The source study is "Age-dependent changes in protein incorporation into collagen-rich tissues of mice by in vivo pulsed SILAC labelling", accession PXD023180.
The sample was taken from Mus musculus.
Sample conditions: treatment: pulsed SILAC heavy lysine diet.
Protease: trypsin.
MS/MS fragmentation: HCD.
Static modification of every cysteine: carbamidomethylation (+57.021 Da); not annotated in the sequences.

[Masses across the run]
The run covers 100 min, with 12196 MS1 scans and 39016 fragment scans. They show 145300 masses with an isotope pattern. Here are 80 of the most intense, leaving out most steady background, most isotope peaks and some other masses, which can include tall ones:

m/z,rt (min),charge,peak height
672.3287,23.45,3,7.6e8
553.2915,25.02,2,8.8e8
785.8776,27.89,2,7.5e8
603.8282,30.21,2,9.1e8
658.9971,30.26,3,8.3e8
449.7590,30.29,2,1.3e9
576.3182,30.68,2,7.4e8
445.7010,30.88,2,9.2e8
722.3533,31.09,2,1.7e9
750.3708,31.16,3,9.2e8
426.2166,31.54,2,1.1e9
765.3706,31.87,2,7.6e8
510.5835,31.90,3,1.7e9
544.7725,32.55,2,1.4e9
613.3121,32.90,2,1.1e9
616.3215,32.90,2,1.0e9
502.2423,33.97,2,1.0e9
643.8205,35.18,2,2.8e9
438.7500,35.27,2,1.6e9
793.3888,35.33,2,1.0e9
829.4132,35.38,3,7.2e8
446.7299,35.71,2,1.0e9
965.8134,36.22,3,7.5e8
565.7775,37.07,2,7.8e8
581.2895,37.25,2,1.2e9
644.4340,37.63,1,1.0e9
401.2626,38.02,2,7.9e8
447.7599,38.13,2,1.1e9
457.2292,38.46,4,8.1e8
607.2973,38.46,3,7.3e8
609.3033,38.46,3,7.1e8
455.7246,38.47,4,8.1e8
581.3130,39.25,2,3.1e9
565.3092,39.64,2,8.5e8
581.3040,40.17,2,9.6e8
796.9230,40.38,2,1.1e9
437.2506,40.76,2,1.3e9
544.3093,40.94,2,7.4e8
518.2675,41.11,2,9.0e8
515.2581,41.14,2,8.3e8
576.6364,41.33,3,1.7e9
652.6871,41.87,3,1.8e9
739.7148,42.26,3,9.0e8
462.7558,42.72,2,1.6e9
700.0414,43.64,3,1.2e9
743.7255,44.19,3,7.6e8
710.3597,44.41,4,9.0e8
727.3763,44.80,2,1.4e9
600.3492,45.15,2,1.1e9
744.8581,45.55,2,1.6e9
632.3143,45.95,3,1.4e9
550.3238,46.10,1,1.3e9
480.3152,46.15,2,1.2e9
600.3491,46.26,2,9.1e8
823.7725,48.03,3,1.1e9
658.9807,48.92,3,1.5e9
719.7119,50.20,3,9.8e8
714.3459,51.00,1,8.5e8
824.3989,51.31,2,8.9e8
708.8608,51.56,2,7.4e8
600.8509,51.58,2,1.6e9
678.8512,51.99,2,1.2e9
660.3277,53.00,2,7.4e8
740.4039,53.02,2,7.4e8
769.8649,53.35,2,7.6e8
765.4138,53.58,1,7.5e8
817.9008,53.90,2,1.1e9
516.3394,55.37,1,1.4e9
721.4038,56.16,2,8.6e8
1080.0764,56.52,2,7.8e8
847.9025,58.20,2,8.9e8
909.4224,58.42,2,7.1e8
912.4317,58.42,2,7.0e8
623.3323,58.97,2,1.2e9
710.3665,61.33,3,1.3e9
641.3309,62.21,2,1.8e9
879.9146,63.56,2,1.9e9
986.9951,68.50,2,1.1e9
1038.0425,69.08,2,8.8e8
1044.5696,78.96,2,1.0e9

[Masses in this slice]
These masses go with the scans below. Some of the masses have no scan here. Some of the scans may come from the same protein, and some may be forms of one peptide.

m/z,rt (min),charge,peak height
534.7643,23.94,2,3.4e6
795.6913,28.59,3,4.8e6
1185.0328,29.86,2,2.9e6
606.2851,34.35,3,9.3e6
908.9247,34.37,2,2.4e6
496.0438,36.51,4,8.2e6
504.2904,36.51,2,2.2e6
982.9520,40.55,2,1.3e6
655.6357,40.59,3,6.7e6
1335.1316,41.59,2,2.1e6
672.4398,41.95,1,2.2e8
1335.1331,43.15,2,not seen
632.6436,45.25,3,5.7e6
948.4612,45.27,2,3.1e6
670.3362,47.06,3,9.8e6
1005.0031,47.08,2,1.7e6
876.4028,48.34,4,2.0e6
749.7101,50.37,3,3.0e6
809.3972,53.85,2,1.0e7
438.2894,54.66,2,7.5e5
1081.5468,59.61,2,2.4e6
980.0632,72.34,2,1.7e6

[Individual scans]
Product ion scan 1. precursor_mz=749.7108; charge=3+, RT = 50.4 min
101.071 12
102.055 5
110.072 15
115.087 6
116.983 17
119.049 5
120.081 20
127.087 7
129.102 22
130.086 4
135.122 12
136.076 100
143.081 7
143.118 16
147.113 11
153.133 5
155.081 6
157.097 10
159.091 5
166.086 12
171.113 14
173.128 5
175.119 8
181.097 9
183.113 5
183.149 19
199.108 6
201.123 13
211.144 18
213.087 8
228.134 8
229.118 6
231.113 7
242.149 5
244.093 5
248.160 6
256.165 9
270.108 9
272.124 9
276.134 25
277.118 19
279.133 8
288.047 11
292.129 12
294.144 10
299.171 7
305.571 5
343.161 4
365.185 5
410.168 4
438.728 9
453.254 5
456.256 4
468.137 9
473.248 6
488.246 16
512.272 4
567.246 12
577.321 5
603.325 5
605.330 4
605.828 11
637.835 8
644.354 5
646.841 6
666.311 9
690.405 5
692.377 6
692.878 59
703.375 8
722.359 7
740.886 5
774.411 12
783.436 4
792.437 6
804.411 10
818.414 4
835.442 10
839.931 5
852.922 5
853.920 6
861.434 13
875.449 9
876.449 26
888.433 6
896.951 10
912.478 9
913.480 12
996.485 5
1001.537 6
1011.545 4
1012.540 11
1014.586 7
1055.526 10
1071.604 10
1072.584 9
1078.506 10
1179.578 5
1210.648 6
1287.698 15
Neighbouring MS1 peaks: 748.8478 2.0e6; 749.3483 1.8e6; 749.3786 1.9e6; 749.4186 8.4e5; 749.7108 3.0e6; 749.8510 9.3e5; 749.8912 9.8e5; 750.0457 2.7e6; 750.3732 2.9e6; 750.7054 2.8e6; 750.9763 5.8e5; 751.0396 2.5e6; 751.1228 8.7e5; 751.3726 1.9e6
Proposed sequence: VGVADVDYNELANIASKPSER (0.90)
Fragment ions: 175.119 is y(1) | 488.246 is y(4) | 703.375 is y(6) | 774.411 is y(7) | 1001.537 is y(9) | 1072.584 is y(10) | 853.920 is y(15)²⁺ | 996.485 is y(18)²⁺ | 157.097 is b(2) | 256.165 is b(3) | 129.102 is a(2) | 228.134 is int GVA | 299.171 is int LAN | 343.161 is int GVAD | 102.055 is imm(E) | 136.076 is imm(Y)

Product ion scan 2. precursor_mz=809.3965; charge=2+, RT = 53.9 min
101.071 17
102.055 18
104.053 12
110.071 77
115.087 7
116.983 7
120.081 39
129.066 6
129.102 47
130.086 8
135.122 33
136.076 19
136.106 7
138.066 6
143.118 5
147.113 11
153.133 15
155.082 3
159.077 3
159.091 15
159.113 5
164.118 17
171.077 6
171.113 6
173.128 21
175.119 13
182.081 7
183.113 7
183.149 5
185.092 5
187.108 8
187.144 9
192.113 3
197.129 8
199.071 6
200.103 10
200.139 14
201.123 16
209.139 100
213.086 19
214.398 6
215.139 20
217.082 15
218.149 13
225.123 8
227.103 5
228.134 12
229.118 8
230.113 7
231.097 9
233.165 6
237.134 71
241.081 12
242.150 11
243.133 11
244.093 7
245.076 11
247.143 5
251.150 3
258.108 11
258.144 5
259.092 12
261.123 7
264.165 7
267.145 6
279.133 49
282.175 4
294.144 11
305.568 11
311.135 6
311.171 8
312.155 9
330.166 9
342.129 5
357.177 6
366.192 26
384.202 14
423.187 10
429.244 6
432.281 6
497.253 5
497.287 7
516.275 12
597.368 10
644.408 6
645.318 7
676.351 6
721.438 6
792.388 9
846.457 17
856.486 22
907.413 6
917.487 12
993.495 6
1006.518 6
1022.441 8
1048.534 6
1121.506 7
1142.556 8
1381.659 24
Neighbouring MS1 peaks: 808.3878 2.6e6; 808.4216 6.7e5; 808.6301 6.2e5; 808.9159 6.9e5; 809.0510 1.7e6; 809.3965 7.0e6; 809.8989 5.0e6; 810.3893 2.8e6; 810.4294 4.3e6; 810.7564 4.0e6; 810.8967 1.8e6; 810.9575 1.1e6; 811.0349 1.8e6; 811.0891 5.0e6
Proposed sequence: HVFIVDDFESFEK[+6.0201] (0.99)
Fragment ions: 153.133 is y(1) | 282.175 is y(2) | 429.244 is y(3) | 516.275 is y(4) | 645.318 is y(5) | 792.388 is y(6) | 907.413 is y(7) | 1022.441 is y(8) | 1121.506 is y(9) | 1381.659 is y(11) | 237.134 is b(2) | 384.202 is b(3) | 497.287 is b(4) | 135.122 is y(1)-H2O | 136.106 is y(1)-NH3 | 264.165 is y(2)-H2O | 366.192 is b(3)-H2O | 209.139 is a(2) | 102.055 is imm(E) | 110.071 is imm(H) | 120.081 is imm(F)

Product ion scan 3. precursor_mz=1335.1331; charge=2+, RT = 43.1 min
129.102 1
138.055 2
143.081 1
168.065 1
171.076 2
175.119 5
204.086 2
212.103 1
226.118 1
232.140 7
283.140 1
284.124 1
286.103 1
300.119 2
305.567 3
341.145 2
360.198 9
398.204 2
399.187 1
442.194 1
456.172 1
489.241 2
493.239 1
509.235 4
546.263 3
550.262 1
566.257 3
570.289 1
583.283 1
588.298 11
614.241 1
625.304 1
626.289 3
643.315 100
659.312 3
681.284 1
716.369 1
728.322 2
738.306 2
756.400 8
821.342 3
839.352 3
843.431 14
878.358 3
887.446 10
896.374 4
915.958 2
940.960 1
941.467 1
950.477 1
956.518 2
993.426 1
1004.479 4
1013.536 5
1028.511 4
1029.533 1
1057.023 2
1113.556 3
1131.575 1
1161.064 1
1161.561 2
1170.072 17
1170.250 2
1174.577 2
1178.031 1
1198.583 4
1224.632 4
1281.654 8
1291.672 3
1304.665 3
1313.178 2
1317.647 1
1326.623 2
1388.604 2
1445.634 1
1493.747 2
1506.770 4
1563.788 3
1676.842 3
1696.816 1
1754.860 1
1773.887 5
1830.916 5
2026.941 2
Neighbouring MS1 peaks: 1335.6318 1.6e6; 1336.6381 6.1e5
Proposed sequence: GDTGP[+15.9949]P[+15.9949]GPQGPP[+15.9949]GPQGPNGLSIPGEQGR (0.90)
Fragment ions: 175.119 is y(1) | 232.140 is y(2) | 360.198 is y(3) | 489.241 is y(4) | 546.263 is y(5) | 643.315 is y(6) | 756.400 is y(7) | 843.431 is y(8) | 956.518 is y(9) | 1013.536 is y(10) | 1224.632 is y(12) | 1281.654 is y(13) | 1506.770 is y(15) | 1563.788 is y(16) | 1676.842 is y(17) | 1773.887 is y(18) | 887.446 is y(18)²⁺ | 1830.916 is y(19) | 915.958 is y(19)²⁺ | 1028.511 is y(21)²⁺ | 1057.023 is y(22)²⁺ | 1113.556 is y(23)²⁺ | 1170.072 is y(24)²⁺ | 1198.583 is y(25)²⁺ | 614.241 is b(7) | 839.352 is b(9) | 896.374 is b(10) | 993.426 is b(11) | 1388.604 is b(15) | 1445.634 is b(16) | 2026.941 is b(22) | 625.304 is y(6)-H2O | 626.289 is y(6)-NH3 | 1161.064 is y(24)-H2O²⁺ | 1161.561 is y(24)-NH3²⁺ | 821.342 is b(9)-H2O | 878.358 is b(10)-H2O | 1326.623 is p-NH3²⁺ | 143.081 is int GP[+15.9949]-CO | 171.076 is int GP[+15.9949] | 212.103 is int PN | 226.118 is int PQ | 283.140 is int GPQ | 284.124 is int GP[+15.9949]P[+15.9949] | 341.145 is int GP[+15.9949]P[+15.9949]G | 493.239 is int PQGPP[+15.9949] | 509.235 is int P[+15.9949]P[+15.9949]GPQ | 550.262 is int P[+15.9949]GPQGP | 566.257 is int P[+15.9949]P[+15.9949]GPQG

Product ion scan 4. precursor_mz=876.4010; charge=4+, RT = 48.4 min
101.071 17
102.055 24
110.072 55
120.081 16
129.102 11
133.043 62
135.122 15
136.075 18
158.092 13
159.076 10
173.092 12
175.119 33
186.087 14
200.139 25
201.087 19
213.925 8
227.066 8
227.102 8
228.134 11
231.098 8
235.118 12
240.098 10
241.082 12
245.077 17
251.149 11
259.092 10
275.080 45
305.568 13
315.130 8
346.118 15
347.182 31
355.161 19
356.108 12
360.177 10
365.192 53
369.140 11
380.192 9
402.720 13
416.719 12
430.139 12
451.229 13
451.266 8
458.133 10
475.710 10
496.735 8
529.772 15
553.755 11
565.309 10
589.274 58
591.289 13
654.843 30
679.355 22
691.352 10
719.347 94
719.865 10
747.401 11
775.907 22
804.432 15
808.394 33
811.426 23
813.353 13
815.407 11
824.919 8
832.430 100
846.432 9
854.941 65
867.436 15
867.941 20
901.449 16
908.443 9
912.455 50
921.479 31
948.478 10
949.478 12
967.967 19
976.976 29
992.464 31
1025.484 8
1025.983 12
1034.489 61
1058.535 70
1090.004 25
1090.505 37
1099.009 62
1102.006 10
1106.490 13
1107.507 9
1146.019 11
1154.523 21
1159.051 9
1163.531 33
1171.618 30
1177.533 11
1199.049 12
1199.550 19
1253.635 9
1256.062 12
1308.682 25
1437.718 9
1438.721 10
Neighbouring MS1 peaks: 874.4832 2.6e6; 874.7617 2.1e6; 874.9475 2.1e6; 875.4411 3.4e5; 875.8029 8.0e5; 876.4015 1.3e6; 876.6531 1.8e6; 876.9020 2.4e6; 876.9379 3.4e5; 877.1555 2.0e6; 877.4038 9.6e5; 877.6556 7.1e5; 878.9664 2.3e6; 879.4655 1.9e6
Proposed sequence: NIHPEQICNAEEDEDSALEHLHLENNYIR (0.99)
Fragment ions: 175.119 is y(1) | 451.266 is y(3) | 565.309 is y(4) | 679.355 is y(5) | 808.394 is y(6) | 921.479 is y(7) | 1058.535 is y(8) | 529.772 is y(8)²⁺ | 1171.618 is y(9) | 1308.682 is y(10) | 654.843 is y(10)²⁺ | 1437.718 is y(11) | 775.907 is y(12)²⁺ | 811.426 is y(13)²⁺ | 854.941 is y(14)²⁺ | 912.455 is y(15)²⁺ | 976.976 is y(16)²⁺ | 1034.489 is y(17)²⁺ | 1099.009 is y(18)²⁺ | 1163.531 is y(19)²⁺ | 1199.049 is y(20)²⁺ | 1256.062 is y(21)²⁺ | 228.134 is b(2) | 365.192 is b(3) | 591.289 is b(5) | 719.347 is b(6) | 360.177 is b(6)²⁺ | 832.430 is b(7) | 416.719 is b(7)²⁺ | 992.464 is b(8) | 496.735 is b(8)²⁺ | 553.755 is b(9)²⁺ | 1177.533 is b(10) | 589.274 is b(10)²⁺ | 158.092 is y(1)-NH3 | 846.432 is y(14)-NH3²⁺ | 967.967 is y(16)-H2O²⁺ | 1025.484 is y(17)-H2O²⁺ | 1025.983 is y(17)-NH3²⁺ | 1090.004 is y(18)-H2O²⁺ | 1090.505 is y(18)-NH3²⁺ | 1154.523 is y(19)-H2O²⁺ | 347.182 is b(3)-H2O | 815.407 is b(7)-NH3 | 200.139 is a(2) | 691.352 is a(6) | 804.432 is a(7) | 159.076 is int SA | 173.092 is int AE-CO | 186.087 is int NA | 201.087 is int AE | 227.066 is int ED-H2O | 227.102 is int PE | 231.098 is int EE-CO | 235.118 is int HP | 241.082 is int EE-H2O | 245.077 is int ED | 251.149 is int IH | 259.092 is int EE | 275.080 is int CN | 315.130 is int NAE | 346.118 is int CNA | 355.161 is int PEQ | 380.192 is int LEH | 451.229 is int ALEH | 101.071 is imm(Q) | 102.055 is imm(E) | 110.072 is imm(H) | 133.043 is imm(C(cam)) | 136.075 is imm(Y) | 1199.550 is y(20)²⁺+i | 1438.721 is y(11)+i

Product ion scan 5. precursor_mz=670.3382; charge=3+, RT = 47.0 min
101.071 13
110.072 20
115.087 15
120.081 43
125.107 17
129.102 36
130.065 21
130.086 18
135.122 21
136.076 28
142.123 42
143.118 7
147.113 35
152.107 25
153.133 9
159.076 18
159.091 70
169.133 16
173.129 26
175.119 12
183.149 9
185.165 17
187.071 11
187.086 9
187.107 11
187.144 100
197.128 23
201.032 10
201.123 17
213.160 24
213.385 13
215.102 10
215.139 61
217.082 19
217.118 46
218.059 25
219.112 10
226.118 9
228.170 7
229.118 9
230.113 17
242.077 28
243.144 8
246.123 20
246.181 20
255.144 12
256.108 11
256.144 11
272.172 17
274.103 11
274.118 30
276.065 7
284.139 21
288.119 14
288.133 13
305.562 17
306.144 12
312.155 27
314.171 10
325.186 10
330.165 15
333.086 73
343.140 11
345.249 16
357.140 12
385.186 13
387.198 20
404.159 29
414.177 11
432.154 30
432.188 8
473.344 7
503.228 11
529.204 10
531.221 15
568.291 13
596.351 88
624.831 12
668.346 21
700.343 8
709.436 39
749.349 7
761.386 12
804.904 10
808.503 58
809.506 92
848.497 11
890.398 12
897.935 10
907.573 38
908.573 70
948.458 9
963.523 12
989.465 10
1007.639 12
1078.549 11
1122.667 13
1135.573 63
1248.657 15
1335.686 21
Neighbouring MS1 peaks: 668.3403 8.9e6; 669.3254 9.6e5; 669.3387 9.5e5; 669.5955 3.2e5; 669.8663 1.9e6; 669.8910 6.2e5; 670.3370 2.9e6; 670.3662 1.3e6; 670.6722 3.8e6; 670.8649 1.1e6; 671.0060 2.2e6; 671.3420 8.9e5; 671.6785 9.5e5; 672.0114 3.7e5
Proposed sequence: LTDASWSIGDDNFNKVVK (0.99)
Fragment ions: 147.113 is y(1) | 246.181 is y(2) | 345.249 is y(3) | 173.129 is y(3)²⁺ | 473.344 is y(4) | 848.497 is y(7) | 963.523 is y(8) | 1078.549 is y(9) | 1135.573 is y(10) | 568.291 is y(10)²⁺ | 1248.657 is y(11) | 624.831 is y(11)²⁺ | 1335.686 is y(12) | 668.346 is y(12)²⁺ | 761.386 is y(13)²⁺ | 804.904 is y(14)²⁺ | 897.935 is y(16)²⁺ | 948.458 is y(17)²⁺ | 215.139 is b(2) | 330.165 is b(3) | 129.102 is y(1)-H2O | 130.086 is y(1)-NH3 | 228.170 is y(2)-H2O | 197.128 is b(2)-H2O | 312.155 is b(3)-H2O | 187.144 is a(2) | 274.103 is int DAS | 288.119 is int TDA | 432.188 is int ASWS | 120.081 is imm(F) | 159.091 is imm(W)

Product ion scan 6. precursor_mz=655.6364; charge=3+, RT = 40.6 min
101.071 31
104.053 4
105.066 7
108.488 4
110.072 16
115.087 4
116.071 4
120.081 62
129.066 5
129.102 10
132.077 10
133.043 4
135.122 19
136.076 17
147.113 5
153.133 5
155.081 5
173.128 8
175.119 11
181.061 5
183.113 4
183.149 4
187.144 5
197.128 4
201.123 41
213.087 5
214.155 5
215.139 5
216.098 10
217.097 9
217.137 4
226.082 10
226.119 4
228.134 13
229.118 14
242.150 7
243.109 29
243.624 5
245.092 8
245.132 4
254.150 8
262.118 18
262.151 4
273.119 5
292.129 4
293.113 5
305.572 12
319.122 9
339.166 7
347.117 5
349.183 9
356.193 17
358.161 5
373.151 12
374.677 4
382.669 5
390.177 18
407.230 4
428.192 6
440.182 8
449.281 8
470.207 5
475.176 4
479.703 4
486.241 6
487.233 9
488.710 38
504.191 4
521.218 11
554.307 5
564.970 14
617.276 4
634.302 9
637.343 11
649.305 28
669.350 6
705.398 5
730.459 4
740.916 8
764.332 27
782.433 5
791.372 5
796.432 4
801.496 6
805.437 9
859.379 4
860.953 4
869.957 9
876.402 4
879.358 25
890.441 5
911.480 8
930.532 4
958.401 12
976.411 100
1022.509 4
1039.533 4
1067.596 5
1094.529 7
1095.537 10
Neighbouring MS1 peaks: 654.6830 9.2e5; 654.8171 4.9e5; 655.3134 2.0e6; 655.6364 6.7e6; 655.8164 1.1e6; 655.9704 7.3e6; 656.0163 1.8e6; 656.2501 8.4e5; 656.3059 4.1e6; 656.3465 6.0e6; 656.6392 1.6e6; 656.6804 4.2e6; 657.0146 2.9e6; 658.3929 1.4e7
Proposed sequence: FNQMLNQIPN[+0.9840]DYHSSR (0.99)
Fragment ions: 175.119 is y(1) | 262.151 is y(2) | 349.183 is y(3) | 486.241 is y(4) | 243.624 is y(4)²⁺ | 649.305 is y(5) | 764.332 is y(6) | 382.669 is y(6)²⁺ | 879.358 is y(7) | 440.182 is y(7)²⁺ | 976.411 is y(8) | 488.710 is y(8)²⁺ | 262.118 is b(2) | 390.177 is b(3) | 521.218 is b(4) | 634.302 is b(5) | 876.402 is b(7) | 958.401 is y(8)-H2O | 479.703 is y(8)-H2O²⁺ | 245.092 is b(2)-NH3 | 373.151 is b(3)-NH3 | 504.191 is b(4)-NH3 | 617.276 is b(5)-NH3 | 859.379 is b(7)-NH3 | 213.087 is int PN[+0.9840] | 214.155 is int QI-CO | 217.137 is int ML-CO | 228.134 is int LN | 242.150 is int QI | 243.109 is int NQ | 245.132 is int ML | 356.193 is int LNQ | 487.233 is int NQML | 101.071 is imm(Q) | 104.053 is imm(M) | 110.072 is imm(H) | 120.081 is imm(F) | 136.076 is imm(Y)

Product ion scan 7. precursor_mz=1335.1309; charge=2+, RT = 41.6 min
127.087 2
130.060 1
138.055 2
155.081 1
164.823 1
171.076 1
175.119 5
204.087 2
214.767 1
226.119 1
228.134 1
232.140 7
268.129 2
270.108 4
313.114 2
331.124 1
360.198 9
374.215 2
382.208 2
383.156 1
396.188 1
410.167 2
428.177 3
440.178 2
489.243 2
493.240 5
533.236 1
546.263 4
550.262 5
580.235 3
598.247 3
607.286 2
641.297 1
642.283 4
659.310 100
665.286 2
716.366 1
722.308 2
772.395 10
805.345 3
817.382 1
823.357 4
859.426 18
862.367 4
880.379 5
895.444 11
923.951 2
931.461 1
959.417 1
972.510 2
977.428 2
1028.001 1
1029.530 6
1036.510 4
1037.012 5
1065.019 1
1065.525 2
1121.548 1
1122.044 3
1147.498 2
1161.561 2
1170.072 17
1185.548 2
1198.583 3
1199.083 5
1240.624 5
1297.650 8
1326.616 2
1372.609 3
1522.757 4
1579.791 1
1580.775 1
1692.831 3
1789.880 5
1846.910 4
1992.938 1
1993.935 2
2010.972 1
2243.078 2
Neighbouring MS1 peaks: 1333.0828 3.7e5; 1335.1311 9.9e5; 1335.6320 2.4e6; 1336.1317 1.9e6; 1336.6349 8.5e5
The same precursor as scan 3, but 2 min earlier. A modification may sit on another residue here, which would move the fragments between the two sites. Recurring here: scan 3's y(1), y(2), y(3), y(4), y(5), y(24)²⁺ and y(25)²⁺.
Proposed sequence: GDTGPP[+15.9949]GPQGPP[+15.9949]GPQGPNGLSIP[+15.9949]GEQGR (0.90)
Fragment ions: 175.119 is y(1) | 232.140 is y(2) | 360.198 is y(3) | 489.243 is y(4) | 546.263 is y(5) | 659.310 is y(6) | 772.395 is y(7) | 859.426 is y(8) | 972.510 is y(9) | 1029.530 is y(10) | 1240.624 is y(12) | 1297.650 is y(13) | 1522.757 is y(15) | 1579.791 is y(16) | 1692.831 is y(17) | 1789.880 is y(18) | 895.444 is y(18)²⁺ | 1846.910 is y(19) | 923.951 is y(19)²⁺ | 1036.510 is y(21)²⁺ | 1065.019 is y(22)²⁺ | 1121.548 is y(23)²⁺ | 1170.072 is y(24)²⁺ | 1198.583 is y(25)²⁺ | 331.124 is b(4) | 428.177 is b(5) | 598.247 is b(7) | 823.357 is b(9) | 880.379 is b(10) | 977.428 is b(11) | 1147.498 is b(13) | 1372.609 is b(15) | 641.297 is y(6)-H2O | 642.283 is y(6)-NH3 | 1028.001 is y(21)-NH3²⁺ | 1161.561 is y(24)-NH3²⁺ | 313.114 is b(4)-H2O | 410.167 is b(5)-H2O | 580.235 is b(7)-H2O | 805.345 is b(9)-H2O | 862.367 is b(10)-H2O | 959.417 is b(11)-H2O | 1992.938 is b(22)-H2O | 1993.935 is b(22)-NH3 | 1326.616 is p-NH3²⁺ | 127.087 is int GP-CO | 155.081 is int GP | 171.076 is int P[+15.9949]G | 226.119 is int PQ | 268.129 is int GPP[+15.9949] | 382.208 is int PNGL | 396.188 is int P[+15.9949]GPQ | 493.240 is int PP[+15.9949]GPQ | 550.262 is int PP[+15.9949]GPQG | 1037.012 is y(21)²⁺+i | 1065.525 is y(22)²⁺+i | 1122.044 is y(23)²⁺+i | 1199.083 is y(25)²⁺+i

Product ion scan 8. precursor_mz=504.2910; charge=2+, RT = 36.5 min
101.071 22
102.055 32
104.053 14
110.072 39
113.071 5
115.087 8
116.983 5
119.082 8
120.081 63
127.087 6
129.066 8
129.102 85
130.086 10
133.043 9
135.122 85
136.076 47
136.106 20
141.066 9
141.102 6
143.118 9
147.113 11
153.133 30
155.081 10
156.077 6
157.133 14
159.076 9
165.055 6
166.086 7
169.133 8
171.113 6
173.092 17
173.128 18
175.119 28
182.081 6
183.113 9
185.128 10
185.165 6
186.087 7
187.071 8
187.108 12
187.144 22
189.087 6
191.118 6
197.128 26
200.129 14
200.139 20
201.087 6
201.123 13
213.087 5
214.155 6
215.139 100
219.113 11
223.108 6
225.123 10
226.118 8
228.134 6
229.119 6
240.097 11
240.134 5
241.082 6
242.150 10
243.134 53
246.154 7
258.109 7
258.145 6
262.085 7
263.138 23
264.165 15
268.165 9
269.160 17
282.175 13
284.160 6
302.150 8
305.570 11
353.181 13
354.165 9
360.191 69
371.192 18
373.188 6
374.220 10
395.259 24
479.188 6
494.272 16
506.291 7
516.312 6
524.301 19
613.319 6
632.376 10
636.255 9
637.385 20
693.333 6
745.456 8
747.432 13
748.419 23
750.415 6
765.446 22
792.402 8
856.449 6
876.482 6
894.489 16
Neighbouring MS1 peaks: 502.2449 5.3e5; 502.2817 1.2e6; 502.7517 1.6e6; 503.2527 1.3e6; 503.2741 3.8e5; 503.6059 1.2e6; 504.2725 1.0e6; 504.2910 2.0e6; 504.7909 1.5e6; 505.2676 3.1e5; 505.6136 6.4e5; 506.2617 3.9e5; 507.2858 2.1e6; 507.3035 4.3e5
Proposed sequence: LEQLELEK[+6.0201] (0.99)
Fragment ions: 153.133 is y(1) | 282.175 is y(2) | 395.259 is y(3) | 524.301 is y(4) | 637.385 is y(5) | 765.446 is y(6) | 894.489 is y(7) | 243.134 is b(2) | 371.192 is b(3) | 613.319 is b(5) | 135.122 is y(1)-H2O | 136.106 is y(1)-NH3 | 264.165 is y(2)-H2O | 506.291 is y(4)-H2O | 747.432 is y(6)-H2O | 748.419 is y(6)-NH3 | 374.220 is y(6)-H2O²⁺ | 876.482 is y(7)-H2O | 225.123 is b(2)-H2O | 353.181 is b(3)-H2O | 354.165 is b(3)-NH3 | 215.139 is a(2) | 101.071 is imm(Q) | 102.055 is imm(E)

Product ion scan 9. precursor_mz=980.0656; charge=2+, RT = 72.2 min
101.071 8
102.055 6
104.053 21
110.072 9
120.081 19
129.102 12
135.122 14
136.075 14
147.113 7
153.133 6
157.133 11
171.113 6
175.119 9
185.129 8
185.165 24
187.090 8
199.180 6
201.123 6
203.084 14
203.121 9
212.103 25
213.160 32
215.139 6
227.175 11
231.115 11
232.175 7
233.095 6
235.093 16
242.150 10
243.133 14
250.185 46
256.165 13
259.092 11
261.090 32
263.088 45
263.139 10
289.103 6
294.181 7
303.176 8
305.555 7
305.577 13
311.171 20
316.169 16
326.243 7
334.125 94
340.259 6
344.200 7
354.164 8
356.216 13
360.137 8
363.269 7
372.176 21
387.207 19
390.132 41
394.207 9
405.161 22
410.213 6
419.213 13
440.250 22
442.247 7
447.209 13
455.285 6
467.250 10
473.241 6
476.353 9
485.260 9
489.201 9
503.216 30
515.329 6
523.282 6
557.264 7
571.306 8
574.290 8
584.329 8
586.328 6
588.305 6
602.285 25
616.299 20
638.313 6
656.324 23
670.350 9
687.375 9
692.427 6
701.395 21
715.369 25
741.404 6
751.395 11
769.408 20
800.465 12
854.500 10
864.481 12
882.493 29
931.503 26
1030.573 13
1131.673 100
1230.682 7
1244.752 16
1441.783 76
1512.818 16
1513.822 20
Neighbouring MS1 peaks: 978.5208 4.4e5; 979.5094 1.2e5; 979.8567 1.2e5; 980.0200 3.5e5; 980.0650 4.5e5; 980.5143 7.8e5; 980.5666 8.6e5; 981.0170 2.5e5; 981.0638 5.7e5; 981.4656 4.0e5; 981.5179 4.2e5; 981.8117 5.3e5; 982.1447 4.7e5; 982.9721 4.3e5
Proposed sequence: LVMEELLPTLQTDLLPK[+6.0201] (0.99)
Fragment ions: 153.133 is y(1) | 250.185 is y(2) | 363.269 is y(3) | 476.353 is y(4) | 692.427 is y(6) | 1131.673 is y(10) | 1244.752 is y(11) | 213.160 is b(2) | 344.200 is b(3) | 473.241 is b(4) | 602.285 is b(5) | 715.369 is b(6) | 135.122 is y(1)-H2O | 232.175 is y(2)-H2O | 185.165 is a(2) | 574.290 is a(5) | 687.375 is a(6) | 354.164 is int EEL-H2O | 356.216 is int ELL | 372.176 is int EEL | 390.132 is int MEE | 440.250 is int PTLQ | 485.260 is int EELL | 489.201 is int VMEE | 503.216 is int MEEL | 656.324 is int PTLQTD | 101.071 is imm(Q) | 102.055 is imm(E) | 104.053 is imm(M)

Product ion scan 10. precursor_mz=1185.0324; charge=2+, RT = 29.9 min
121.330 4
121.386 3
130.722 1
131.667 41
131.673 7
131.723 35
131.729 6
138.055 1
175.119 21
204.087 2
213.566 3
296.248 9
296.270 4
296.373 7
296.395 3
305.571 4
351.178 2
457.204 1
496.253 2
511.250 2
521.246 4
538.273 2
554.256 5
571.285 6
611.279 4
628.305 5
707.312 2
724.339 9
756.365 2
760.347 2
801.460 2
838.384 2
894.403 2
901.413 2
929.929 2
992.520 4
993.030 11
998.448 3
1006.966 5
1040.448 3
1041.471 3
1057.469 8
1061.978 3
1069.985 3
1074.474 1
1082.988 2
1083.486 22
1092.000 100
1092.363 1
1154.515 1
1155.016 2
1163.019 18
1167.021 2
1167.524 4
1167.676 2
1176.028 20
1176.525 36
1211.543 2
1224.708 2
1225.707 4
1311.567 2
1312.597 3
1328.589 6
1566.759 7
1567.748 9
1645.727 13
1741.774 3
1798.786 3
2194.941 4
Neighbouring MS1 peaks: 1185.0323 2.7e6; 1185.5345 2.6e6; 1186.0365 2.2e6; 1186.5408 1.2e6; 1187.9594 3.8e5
Proposed sequence: GEP[+15.9949]GPGGRP[+15.9949]GFP[+15.9949]GTP[+15.9949]GMQGPP[+15.9949]GER (0.65) or GEP[+15.9949]GPGGRP[+15.9949]GFP[+15.9949]GTPGM[+15.9949]QGPP[+15.9949]GER (0.05)
Fragment ions (top candidate): 175.119 is y(1) | 571.285 is y(5) | 628.305 is y(6) | 756.365 is y(7) | 1057.469 is y(10) | 1328.589 is y(13) | 1645.727 is y(16) | 901.413 is y(17)²⁺ | 929.929 is y(18)²⁺ | 1006.966 is y(20)²⁺ | 1092.000 is y(22)²⁺ | 724.339 is b(8) | 894.403 is b(10) | 1041.471 is b(11) | 1154.515 is b(12) | 1211.543 is b(13) | 1312.597 is b(14) | 1741.774 is b(18) | 1798.786 is b(19) | 2194.941 is b(23) | 457.204 is y(4)-NH3 | 554.256 is y(5)-NH3 | 611.279 is y(6)-NH3 | 1040.448 is y(10)-NH3 | 1311.567 is y(13)-NH3 | 998.448 is y(20)-NH3²⁺ | 1082.988 is y(22)-H2O²⁺ | 1083.486 is y(22)-NH3²⁺ | 707.312 is b(8)-NH3 | 1176.028 is p-H2O²⁺ | 1176.525 is p-NH3²⁺ | 538.273 is int P[+15.9949]GPGGR

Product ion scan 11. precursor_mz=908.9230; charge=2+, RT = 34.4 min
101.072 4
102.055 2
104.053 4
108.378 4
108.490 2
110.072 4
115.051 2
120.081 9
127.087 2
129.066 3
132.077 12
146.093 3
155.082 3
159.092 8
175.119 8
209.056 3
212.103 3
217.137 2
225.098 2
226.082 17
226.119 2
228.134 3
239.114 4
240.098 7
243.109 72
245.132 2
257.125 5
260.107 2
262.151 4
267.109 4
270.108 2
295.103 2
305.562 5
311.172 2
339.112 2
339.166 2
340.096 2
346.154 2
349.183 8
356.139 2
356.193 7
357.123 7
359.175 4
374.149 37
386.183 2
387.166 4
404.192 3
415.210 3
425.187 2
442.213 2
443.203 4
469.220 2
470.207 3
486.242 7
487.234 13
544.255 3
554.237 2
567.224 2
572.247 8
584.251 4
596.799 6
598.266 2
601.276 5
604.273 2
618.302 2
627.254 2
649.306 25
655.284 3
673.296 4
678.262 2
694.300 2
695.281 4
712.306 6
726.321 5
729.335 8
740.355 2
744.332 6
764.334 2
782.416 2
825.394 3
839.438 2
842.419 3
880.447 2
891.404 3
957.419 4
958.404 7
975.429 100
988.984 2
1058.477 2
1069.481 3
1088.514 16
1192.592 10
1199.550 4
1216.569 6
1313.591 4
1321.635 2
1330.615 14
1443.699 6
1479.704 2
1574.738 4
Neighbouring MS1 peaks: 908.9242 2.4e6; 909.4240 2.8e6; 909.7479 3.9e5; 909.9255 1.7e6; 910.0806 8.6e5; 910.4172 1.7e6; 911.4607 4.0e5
Compared with scan 6, the neutral mass is about 148.06 Da lighter. Shared peaks include that scan's y(1), y(2), y(3), y(4), y(5) and y(6).
Proposed sequence: NQMLNQIPNDYHSSR (0.99)
Fragment ions: 175.119 is y(1) | 262.151 is y(2) | 349.183 is y(3) | 486.242 is y(4) | 649.306 is y(5) | 764.334 is y(6) | 975.429 is y(8) | 1088.514 is y(9) | 1216.569 is y(10) | 1330.615 is y(11) | 1443.699 is y(12) | 1574.738 is y(13) | 243.109 is b(2) | 374.149 is b(3) | 487.234 is b(4) | 601.276 is b(5) | 729.335 is b(6) | 842.419 is b(7) | 957.419 is y(8)-H2O | 958.404 is y(8)-NH3 | 1199.550 is y(10)-NH3 | 225.098 is b(2)-H2O | 226.082 is b(2)-NH3 | 356.139 is b(3)-H2O | 357.123 is b(3)-NH3 | 469.220 is b(4)-H2O | 470.207 is b(4)-NH3 | 584.251 is b(5)-NH3 | 712.306 is b(6)-NH3 | 825.394 is b(7)-NH3 | 1313.591 is b(11)-H2O | 726.321 is b(12)-NH3²⁺ | 346.154 is a(3) | 212.103 is int PN | 217.137 is int ML-CO | 228.134 is int LN | 245.132 is int ML | 260.107 is int QM | 356.193 is int LNQ | 359.175 is int MLN | 627.254 is int PNDYH | 101.072 is imm(Q) | 104.053 is imm(M) | 110.072 is imm(H)

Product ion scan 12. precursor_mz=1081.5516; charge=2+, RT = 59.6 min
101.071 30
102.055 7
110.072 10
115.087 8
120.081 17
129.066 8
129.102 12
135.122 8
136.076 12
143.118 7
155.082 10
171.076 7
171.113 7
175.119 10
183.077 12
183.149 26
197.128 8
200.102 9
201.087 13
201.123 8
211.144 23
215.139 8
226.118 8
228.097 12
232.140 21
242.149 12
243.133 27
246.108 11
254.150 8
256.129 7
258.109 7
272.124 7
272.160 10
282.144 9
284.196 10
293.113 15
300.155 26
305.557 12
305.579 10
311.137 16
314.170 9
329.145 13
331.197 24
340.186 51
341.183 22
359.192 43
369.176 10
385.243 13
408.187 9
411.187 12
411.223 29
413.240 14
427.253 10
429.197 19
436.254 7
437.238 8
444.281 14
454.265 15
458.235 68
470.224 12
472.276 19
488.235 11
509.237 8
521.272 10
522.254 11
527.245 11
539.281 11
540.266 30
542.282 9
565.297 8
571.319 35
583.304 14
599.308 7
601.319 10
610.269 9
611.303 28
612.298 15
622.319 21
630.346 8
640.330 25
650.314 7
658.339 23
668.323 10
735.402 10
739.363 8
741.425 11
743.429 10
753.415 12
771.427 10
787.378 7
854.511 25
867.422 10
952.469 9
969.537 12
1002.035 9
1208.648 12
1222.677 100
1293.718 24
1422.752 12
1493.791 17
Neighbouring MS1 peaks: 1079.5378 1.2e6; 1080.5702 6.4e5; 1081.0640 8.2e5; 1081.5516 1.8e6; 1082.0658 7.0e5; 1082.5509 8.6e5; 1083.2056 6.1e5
Proposed sequence: EAQPLEAEAPGVDLGILPEGR selected as M+1 (0.90)
Fragment ions: 175.119 is y(1) | 232.140 is y(2) | 458.235 is y(4) | 571.319 is y(5) | 741.425 is y(7) | 854.511 is y(8) | 969.537 is y(9) | 1222.677 is y(12) | 1293.718 is y(13) | 1422.752 is y(14) | 1493.791 is y(15) | 201.087 is b(2) | 329.145 is b(3) | 539.281 is b(5) | 668.323 is b(6) | 739.363 is b(7) | 183.077 is b(2)-H2O | 311.137 is b(3)-H2O | 408.187 is b(4)-H2O | 521.272 is b(5)-H2O | 522.254 is b(5)-NH3 | 650.314 is b(6)-H2O | 102.055 is a(1) | 640.330 is a(6) | 226.118 is int APG | 254.150 is int PGV | 272.124 is int AEA | 284.196 is int LGI | 314.170 is int LEA | 340.186 is int PLE | 369.176 is int AEAP | 411.223 is int PLEA | 540.266 is int PLEAE | 611.303 is int PLEAEA | 101.071 is imm(Q)

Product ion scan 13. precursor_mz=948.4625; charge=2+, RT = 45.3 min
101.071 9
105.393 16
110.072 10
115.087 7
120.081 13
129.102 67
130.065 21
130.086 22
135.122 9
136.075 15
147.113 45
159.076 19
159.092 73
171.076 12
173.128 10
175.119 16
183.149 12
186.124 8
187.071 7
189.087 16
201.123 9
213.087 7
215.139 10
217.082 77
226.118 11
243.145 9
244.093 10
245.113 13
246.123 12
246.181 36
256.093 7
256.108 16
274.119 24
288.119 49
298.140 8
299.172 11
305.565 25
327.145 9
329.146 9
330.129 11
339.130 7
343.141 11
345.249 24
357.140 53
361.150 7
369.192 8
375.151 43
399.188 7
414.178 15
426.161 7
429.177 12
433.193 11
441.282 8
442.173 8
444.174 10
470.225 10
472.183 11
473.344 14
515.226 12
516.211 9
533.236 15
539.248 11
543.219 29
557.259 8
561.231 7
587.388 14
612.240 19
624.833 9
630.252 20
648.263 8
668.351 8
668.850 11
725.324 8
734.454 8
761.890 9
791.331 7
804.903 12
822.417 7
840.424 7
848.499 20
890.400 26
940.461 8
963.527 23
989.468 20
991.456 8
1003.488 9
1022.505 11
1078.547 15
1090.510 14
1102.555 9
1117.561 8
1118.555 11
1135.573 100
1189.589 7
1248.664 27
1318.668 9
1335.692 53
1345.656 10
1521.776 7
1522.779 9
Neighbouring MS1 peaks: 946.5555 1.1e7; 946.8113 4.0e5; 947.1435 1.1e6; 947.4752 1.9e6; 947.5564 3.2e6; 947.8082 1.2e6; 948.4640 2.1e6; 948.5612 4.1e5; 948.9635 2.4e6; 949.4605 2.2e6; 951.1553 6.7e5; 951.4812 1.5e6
Relative to scan 5, the neutral mass is about 113.08 Da lighter. The peaks in common include that scan's y(8), y(9), y(10), y(11), y(11)²⁺, y(12), y(12)²⁺ and y(14)²⁺. Moved by the same mass: that scan's b(3) to 217.082 (b(2) here).
Proposed sequence: TDASWSIGDDNFNKVVK (0.99)
Fragment ions: 147.113 is y(1) | 246.181 is y(2) | 345.249 is y(3) | 473.344 is y(4) | 587.388 is y(5) | 734.454 is y(6) | 848.499 is y(7) | 963.527 is y(8) | 1078.547 is y(9) | 1135.573 is y(10) | 1248.664 is y(11) | 624.833 is y(11)²⁺ | 1335.692 is y(12) | 668.351 is y(12)²⁺ | 1521.776 is y(13) | 804.903 is y(14)²⁺ | 840.424 is y(15)²⁺ | 217.082 is b(2) | 288.119 is b(3) | 375.151 is b(4) | 561.231 is b(5) | 648.263 is b(6) | 129.102 is y(1)-H2O | 130.086 is y(1)-NH3 | 1117.561 is y(10)-H2O | 1118.555 is y(10)-NH3 | 1318.668 is y(12)-NH3 | 357.140 is b(4)-H2O | 543.219 is b(5)-H2O | 630.252 is b(6)-H2O | 189.087 is a(2) | 533.236 is a(5) | 159.076 is int AS | 173.128 is int SI-CO | 187.071 is int DA | 201.123 is int SI | 243.145 is int NK | 246.123 is int SW-CO | 256.108 is int SW-H2O | 274.119 is int SW | 343.141 is int SWS-H2O | 361.150 is int SWS | 441.282 is int NKVV | 120.081 is imm(F) | 159.092 is imm(W) | 668.850 is y(12)²⁺+i | 1522.779 is y(13)+i

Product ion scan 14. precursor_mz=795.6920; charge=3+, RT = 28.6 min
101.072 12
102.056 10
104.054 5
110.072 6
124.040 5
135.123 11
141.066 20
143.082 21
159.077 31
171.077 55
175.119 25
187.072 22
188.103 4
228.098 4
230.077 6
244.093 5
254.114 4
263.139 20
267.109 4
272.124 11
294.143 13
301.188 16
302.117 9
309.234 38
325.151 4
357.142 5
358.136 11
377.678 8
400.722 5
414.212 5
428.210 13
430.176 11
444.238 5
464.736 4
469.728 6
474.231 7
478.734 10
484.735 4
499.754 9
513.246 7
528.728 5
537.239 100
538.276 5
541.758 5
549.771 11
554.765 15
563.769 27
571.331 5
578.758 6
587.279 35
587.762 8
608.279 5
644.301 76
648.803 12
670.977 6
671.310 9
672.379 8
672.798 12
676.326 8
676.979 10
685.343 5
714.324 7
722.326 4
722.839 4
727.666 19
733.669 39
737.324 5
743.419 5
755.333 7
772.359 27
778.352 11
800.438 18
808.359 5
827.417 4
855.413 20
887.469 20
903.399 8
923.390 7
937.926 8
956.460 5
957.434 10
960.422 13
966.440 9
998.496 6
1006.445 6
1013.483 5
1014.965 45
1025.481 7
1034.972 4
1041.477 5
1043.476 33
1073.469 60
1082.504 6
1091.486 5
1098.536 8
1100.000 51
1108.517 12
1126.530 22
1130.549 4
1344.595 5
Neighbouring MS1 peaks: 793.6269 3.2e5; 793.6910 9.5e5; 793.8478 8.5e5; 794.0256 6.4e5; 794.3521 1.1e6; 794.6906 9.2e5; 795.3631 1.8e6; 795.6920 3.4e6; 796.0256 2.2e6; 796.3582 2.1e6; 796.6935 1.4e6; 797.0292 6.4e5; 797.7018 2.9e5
Proposed sequence: GEP[+15.9949]GPGGRP[+15.9949]GFP[+15.9949]GTP[+15.9949]GMQGP[+15.9949]P[+15.9949]GER (0.75)
Fragment ions: 175.119 is y(1) | 474.231 is y(4) | 587.279 is y(5) | 294.143 is y(5)²⁺ | 644.301 is y(6) | 772.359 is y(7) | 903.399 is y(8) | 960.422 is y(9) | 1073.469 is y(10) | 537.239 is y(10)²⁺ | 587.762 is y(11)²⁺ | 1344.595 is y(13) | 672.798 is y(13)²⁺ | 937.926 is y(18)²⁺ | 966.440 is y(19)²⁺ | 1014.965 is y(20)²⁺ | 1043.476 is y(21)²⁺ | 1100.000 is y(22)²⁺ | 733.669 is y(22)³⁺ | 187.072 is b(2) | 357.142 is b(4) | 1041.477 is b(11) | 755.333 is y(7)-NH3 | 377.678 is y(7)-H2O²⁺ | 528.728 is y(10)-NH3²⁺ | 578.758 is y(11)-H2O²⁺ | 737.324 is y(14)-H2O²⁺ | 957.434 is y(19)-H2O²⁺ | 1006.445 is y(20)-NH3²⁺ | 1034.972 is y(21)-NH3²⁺ | 1091.486 is y(22)-NH3²⁺ | 159.077 is a(2) | 272.124 is a(3) | 1013.483 is a(11) | 143.082 is int P[+15.9949]G-CO | 171.077 is int P[+15.9949]G | 302.117 is int P[+15.9949]GM | 325.151 is int P[+15.9949]GPG | 430.176 is int P[+15.9949]GMQ | 538.276 is int P[+15.9949]GPGGR | 101.072 is imm(Q) | 102.056 is imm(E) | 104.054 is imm(M)

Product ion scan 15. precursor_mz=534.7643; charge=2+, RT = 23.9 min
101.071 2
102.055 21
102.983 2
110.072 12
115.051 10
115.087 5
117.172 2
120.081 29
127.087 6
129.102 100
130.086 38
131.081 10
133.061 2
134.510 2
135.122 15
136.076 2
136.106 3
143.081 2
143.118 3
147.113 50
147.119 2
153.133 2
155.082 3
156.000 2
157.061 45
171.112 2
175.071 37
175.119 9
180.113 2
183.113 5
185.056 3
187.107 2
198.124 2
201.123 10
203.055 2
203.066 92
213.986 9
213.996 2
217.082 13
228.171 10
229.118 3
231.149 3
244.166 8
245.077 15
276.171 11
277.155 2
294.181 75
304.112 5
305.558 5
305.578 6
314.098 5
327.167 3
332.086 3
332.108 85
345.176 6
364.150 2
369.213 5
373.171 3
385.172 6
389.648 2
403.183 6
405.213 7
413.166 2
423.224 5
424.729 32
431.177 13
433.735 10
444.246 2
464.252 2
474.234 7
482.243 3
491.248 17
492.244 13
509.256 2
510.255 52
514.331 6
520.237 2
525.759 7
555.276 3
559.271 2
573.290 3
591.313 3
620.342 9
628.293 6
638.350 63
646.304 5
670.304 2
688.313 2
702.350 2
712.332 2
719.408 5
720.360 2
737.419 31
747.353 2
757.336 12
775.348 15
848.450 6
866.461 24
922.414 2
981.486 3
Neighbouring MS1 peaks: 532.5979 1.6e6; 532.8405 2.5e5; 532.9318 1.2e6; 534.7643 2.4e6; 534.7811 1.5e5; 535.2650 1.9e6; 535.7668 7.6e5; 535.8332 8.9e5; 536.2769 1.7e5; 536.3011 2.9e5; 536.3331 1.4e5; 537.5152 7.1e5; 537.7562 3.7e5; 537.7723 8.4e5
Proposed sequence: SDEVKSEFK (0.99)
Fragment ions: 147.113 is y(1) | 294.181 is y(2) | 423.224 is y(3) | 510.255 is y(4) | 638.350 is y(5) | 737.419 is y(6) | 369.213 is y(6)²⁺ | 866.461 is y(7) | 433.735 is y(7)²⁺ | 981.486 is y(8) | 491.248 is y(8)²⁺ | 203.066 is b(2) | 332.108 is b(3) | 431.177 is b(4) | 559.271 is b(5) | 646.304 is b(6) | 775.348 is b(7) | 922.414 is b(8) | 129.102 is y(1)-H2O | 130.086 is y(1)-NH3 | 276.171 is y(2)-H2O | 277.155 is y(2)-NH3 | 405.213 is y(3)-H2O | 492.244 is y(4)-H2O | 620.342 is y(5)-H2O | 719.408 is y(6)-H2O | 848.450 is y(7)-H2O | 424.729 is y(7)-H2O²⁺ | 482.243 is y(8)-H2O²⁺ | 185.056 is b(2)-H2O | 314.098 is b(3)-H2O | 413.166 is b(4)-H2O | 628.293 is b(6)-H2O | 757.336 is b(7)-H2O | 175.071 is a(2) | 304.112 is a(3) | 403.183 is a(4) | 747.353 is a(7) | 525.759 is p-H2O²⁺ | 201.123 is int EV-CO | 217.082 is int SE | 228.171 is int VK | 229.118 is int EV | 245.077 is int DE | 327.167 is int KSE-H2O | 345.176 is int KSE | 364.150 is int SEF | 444.246 is int EVKS | 102.055 is imm(E) | 120.081 is imm(F)

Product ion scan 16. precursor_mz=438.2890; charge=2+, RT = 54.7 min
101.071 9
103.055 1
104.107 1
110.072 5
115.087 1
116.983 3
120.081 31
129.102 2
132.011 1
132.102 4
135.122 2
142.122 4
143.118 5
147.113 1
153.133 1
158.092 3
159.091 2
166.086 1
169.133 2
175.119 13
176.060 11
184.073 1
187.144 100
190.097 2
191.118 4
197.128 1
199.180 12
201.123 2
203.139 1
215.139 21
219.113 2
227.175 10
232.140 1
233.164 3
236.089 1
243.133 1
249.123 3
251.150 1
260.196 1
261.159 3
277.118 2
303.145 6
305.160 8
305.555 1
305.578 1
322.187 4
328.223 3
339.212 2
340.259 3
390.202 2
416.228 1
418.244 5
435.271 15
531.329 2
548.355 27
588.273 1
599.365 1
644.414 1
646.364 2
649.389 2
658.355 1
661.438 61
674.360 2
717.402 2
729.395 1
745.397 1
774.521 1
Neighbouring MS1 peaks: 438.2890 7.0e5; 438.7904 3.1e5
Proposed sequence: TIILLFR (0.99)
Fragment ions: 175.119 is y(1) | 322.187 is y(2) | 435.271 is y(3) | 548.355 is y(4) | 661.438 is y(5) | 774.521 is y(6) | 215.139 is b(2) | 328.223 is b(3) | 158.092 is y(1)-NH3 | 305.160 is y(2)-NH3 | 418.244 is y(3)-NH3 | 531.329 is y(4)-NH3 | 644.414 is y(5)-NH3 | 197.128 is b(2)-H2O | 187.144 is a(2) | 199.180 is int II-CO | 227.175 is int II | 233.164 is int LF-CO | 261.159 is int LF | 340.259 is int IIL | 120.081 is imm(F)

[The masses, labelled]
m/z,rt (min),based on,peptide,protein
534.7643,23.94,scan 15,SDEVKSEFK,Col12a1
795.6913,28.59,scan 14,GEP[+15.9949]GPGGRP[+15.9949]GFP[+15.9949]GTP[+15.9949]GMQGP[+15.9949]P[+15.9949]GER (uncertain),"Col12a1, if the peptide is right"
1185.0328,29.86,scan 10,GEP[+15.9949]GPGGRP[+15.9949]GFP[+15.9949]GTP[+15.9949]GMQGPP[+15.9949]GER (uncertain),"Col12a1, if the peptide is right"
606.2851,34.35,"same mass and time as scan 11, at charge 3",NQMLNQIPNDYHSSR,Col12a1
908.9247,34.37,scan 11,NQMLNQIPNDYHSSR,Col12a1
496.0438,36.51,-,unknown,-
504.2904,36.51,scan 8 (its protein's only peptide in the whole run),LEQLELEK[+6.0201],Fam107b (rests on one peptide)
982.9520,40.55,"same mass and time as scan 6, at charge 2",FNQMLNQIPN[+0.9840]DYHSSR,Col12a1
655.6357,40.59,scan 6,FNQMLNQIPN[+0.9840]DYHSSR,Col12a1
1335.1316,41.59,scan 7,GDTGPP[+15.9949]GPQGPP[+15.9949]GPQGPNGLSIP[+15.9949]GEQGR,Col12a1
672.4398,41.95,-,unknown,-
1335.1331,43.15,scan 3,GDTGP[+15.9949]P[+15.9949]GPQGPP[+15.9949]GPQGPNGLSIPGEQGR,Col12a1
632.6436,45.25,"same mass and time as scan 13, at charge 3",TDASWSIGDDNFNKVVK,Col12a1
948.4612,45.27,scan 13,TDASWSIGDDNFNKVVK,Col12a1
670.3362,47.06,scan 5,LTDASWSIGDDNFNKVVK,Col12a1
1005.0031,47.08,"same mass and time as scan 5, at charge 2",LTDASWSIGDDNFNKVVK,Col12a1
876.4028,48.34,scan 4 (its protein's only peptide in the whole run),NIHPEQICNAEEDEDSALEHLHLENNYIR,Ecm2 (rests on one peptide)
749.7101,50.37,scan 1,VGVADVDYNELANIASKPSER,Col12a1
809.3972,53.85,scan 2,HVFIVDDFESFEK[+6.0201],Col12a1
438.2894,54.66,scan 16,TIILLFR,Col12a1
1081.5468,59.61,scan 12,EAQPLEAEAPGVDLGILPEGR selected as M+1,Niban1
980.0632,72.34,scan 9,LVMEELLPTLQTDLLPK[+6.0201],Niban1

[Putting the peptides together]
- Scans 1, 2, 3, 5, 6, 7, 11, 13, 15 and 16: 9 peptides of Collagen alpha-1(XII) chain (Col12a1, Q60847). These scans cover residues 2329-2346, 2371-2379, 2460-2493, 2580-2586, 2782-2809 and 2925-2940 of its 3120 residues. Scans 10 and 14 may belong here too.
- Scans 9 and 12: 2 peptides of Protein Niban 1 (Niban1, Q3UW53). These scans cover residues 243-259 and 765-785 of its 926 residues.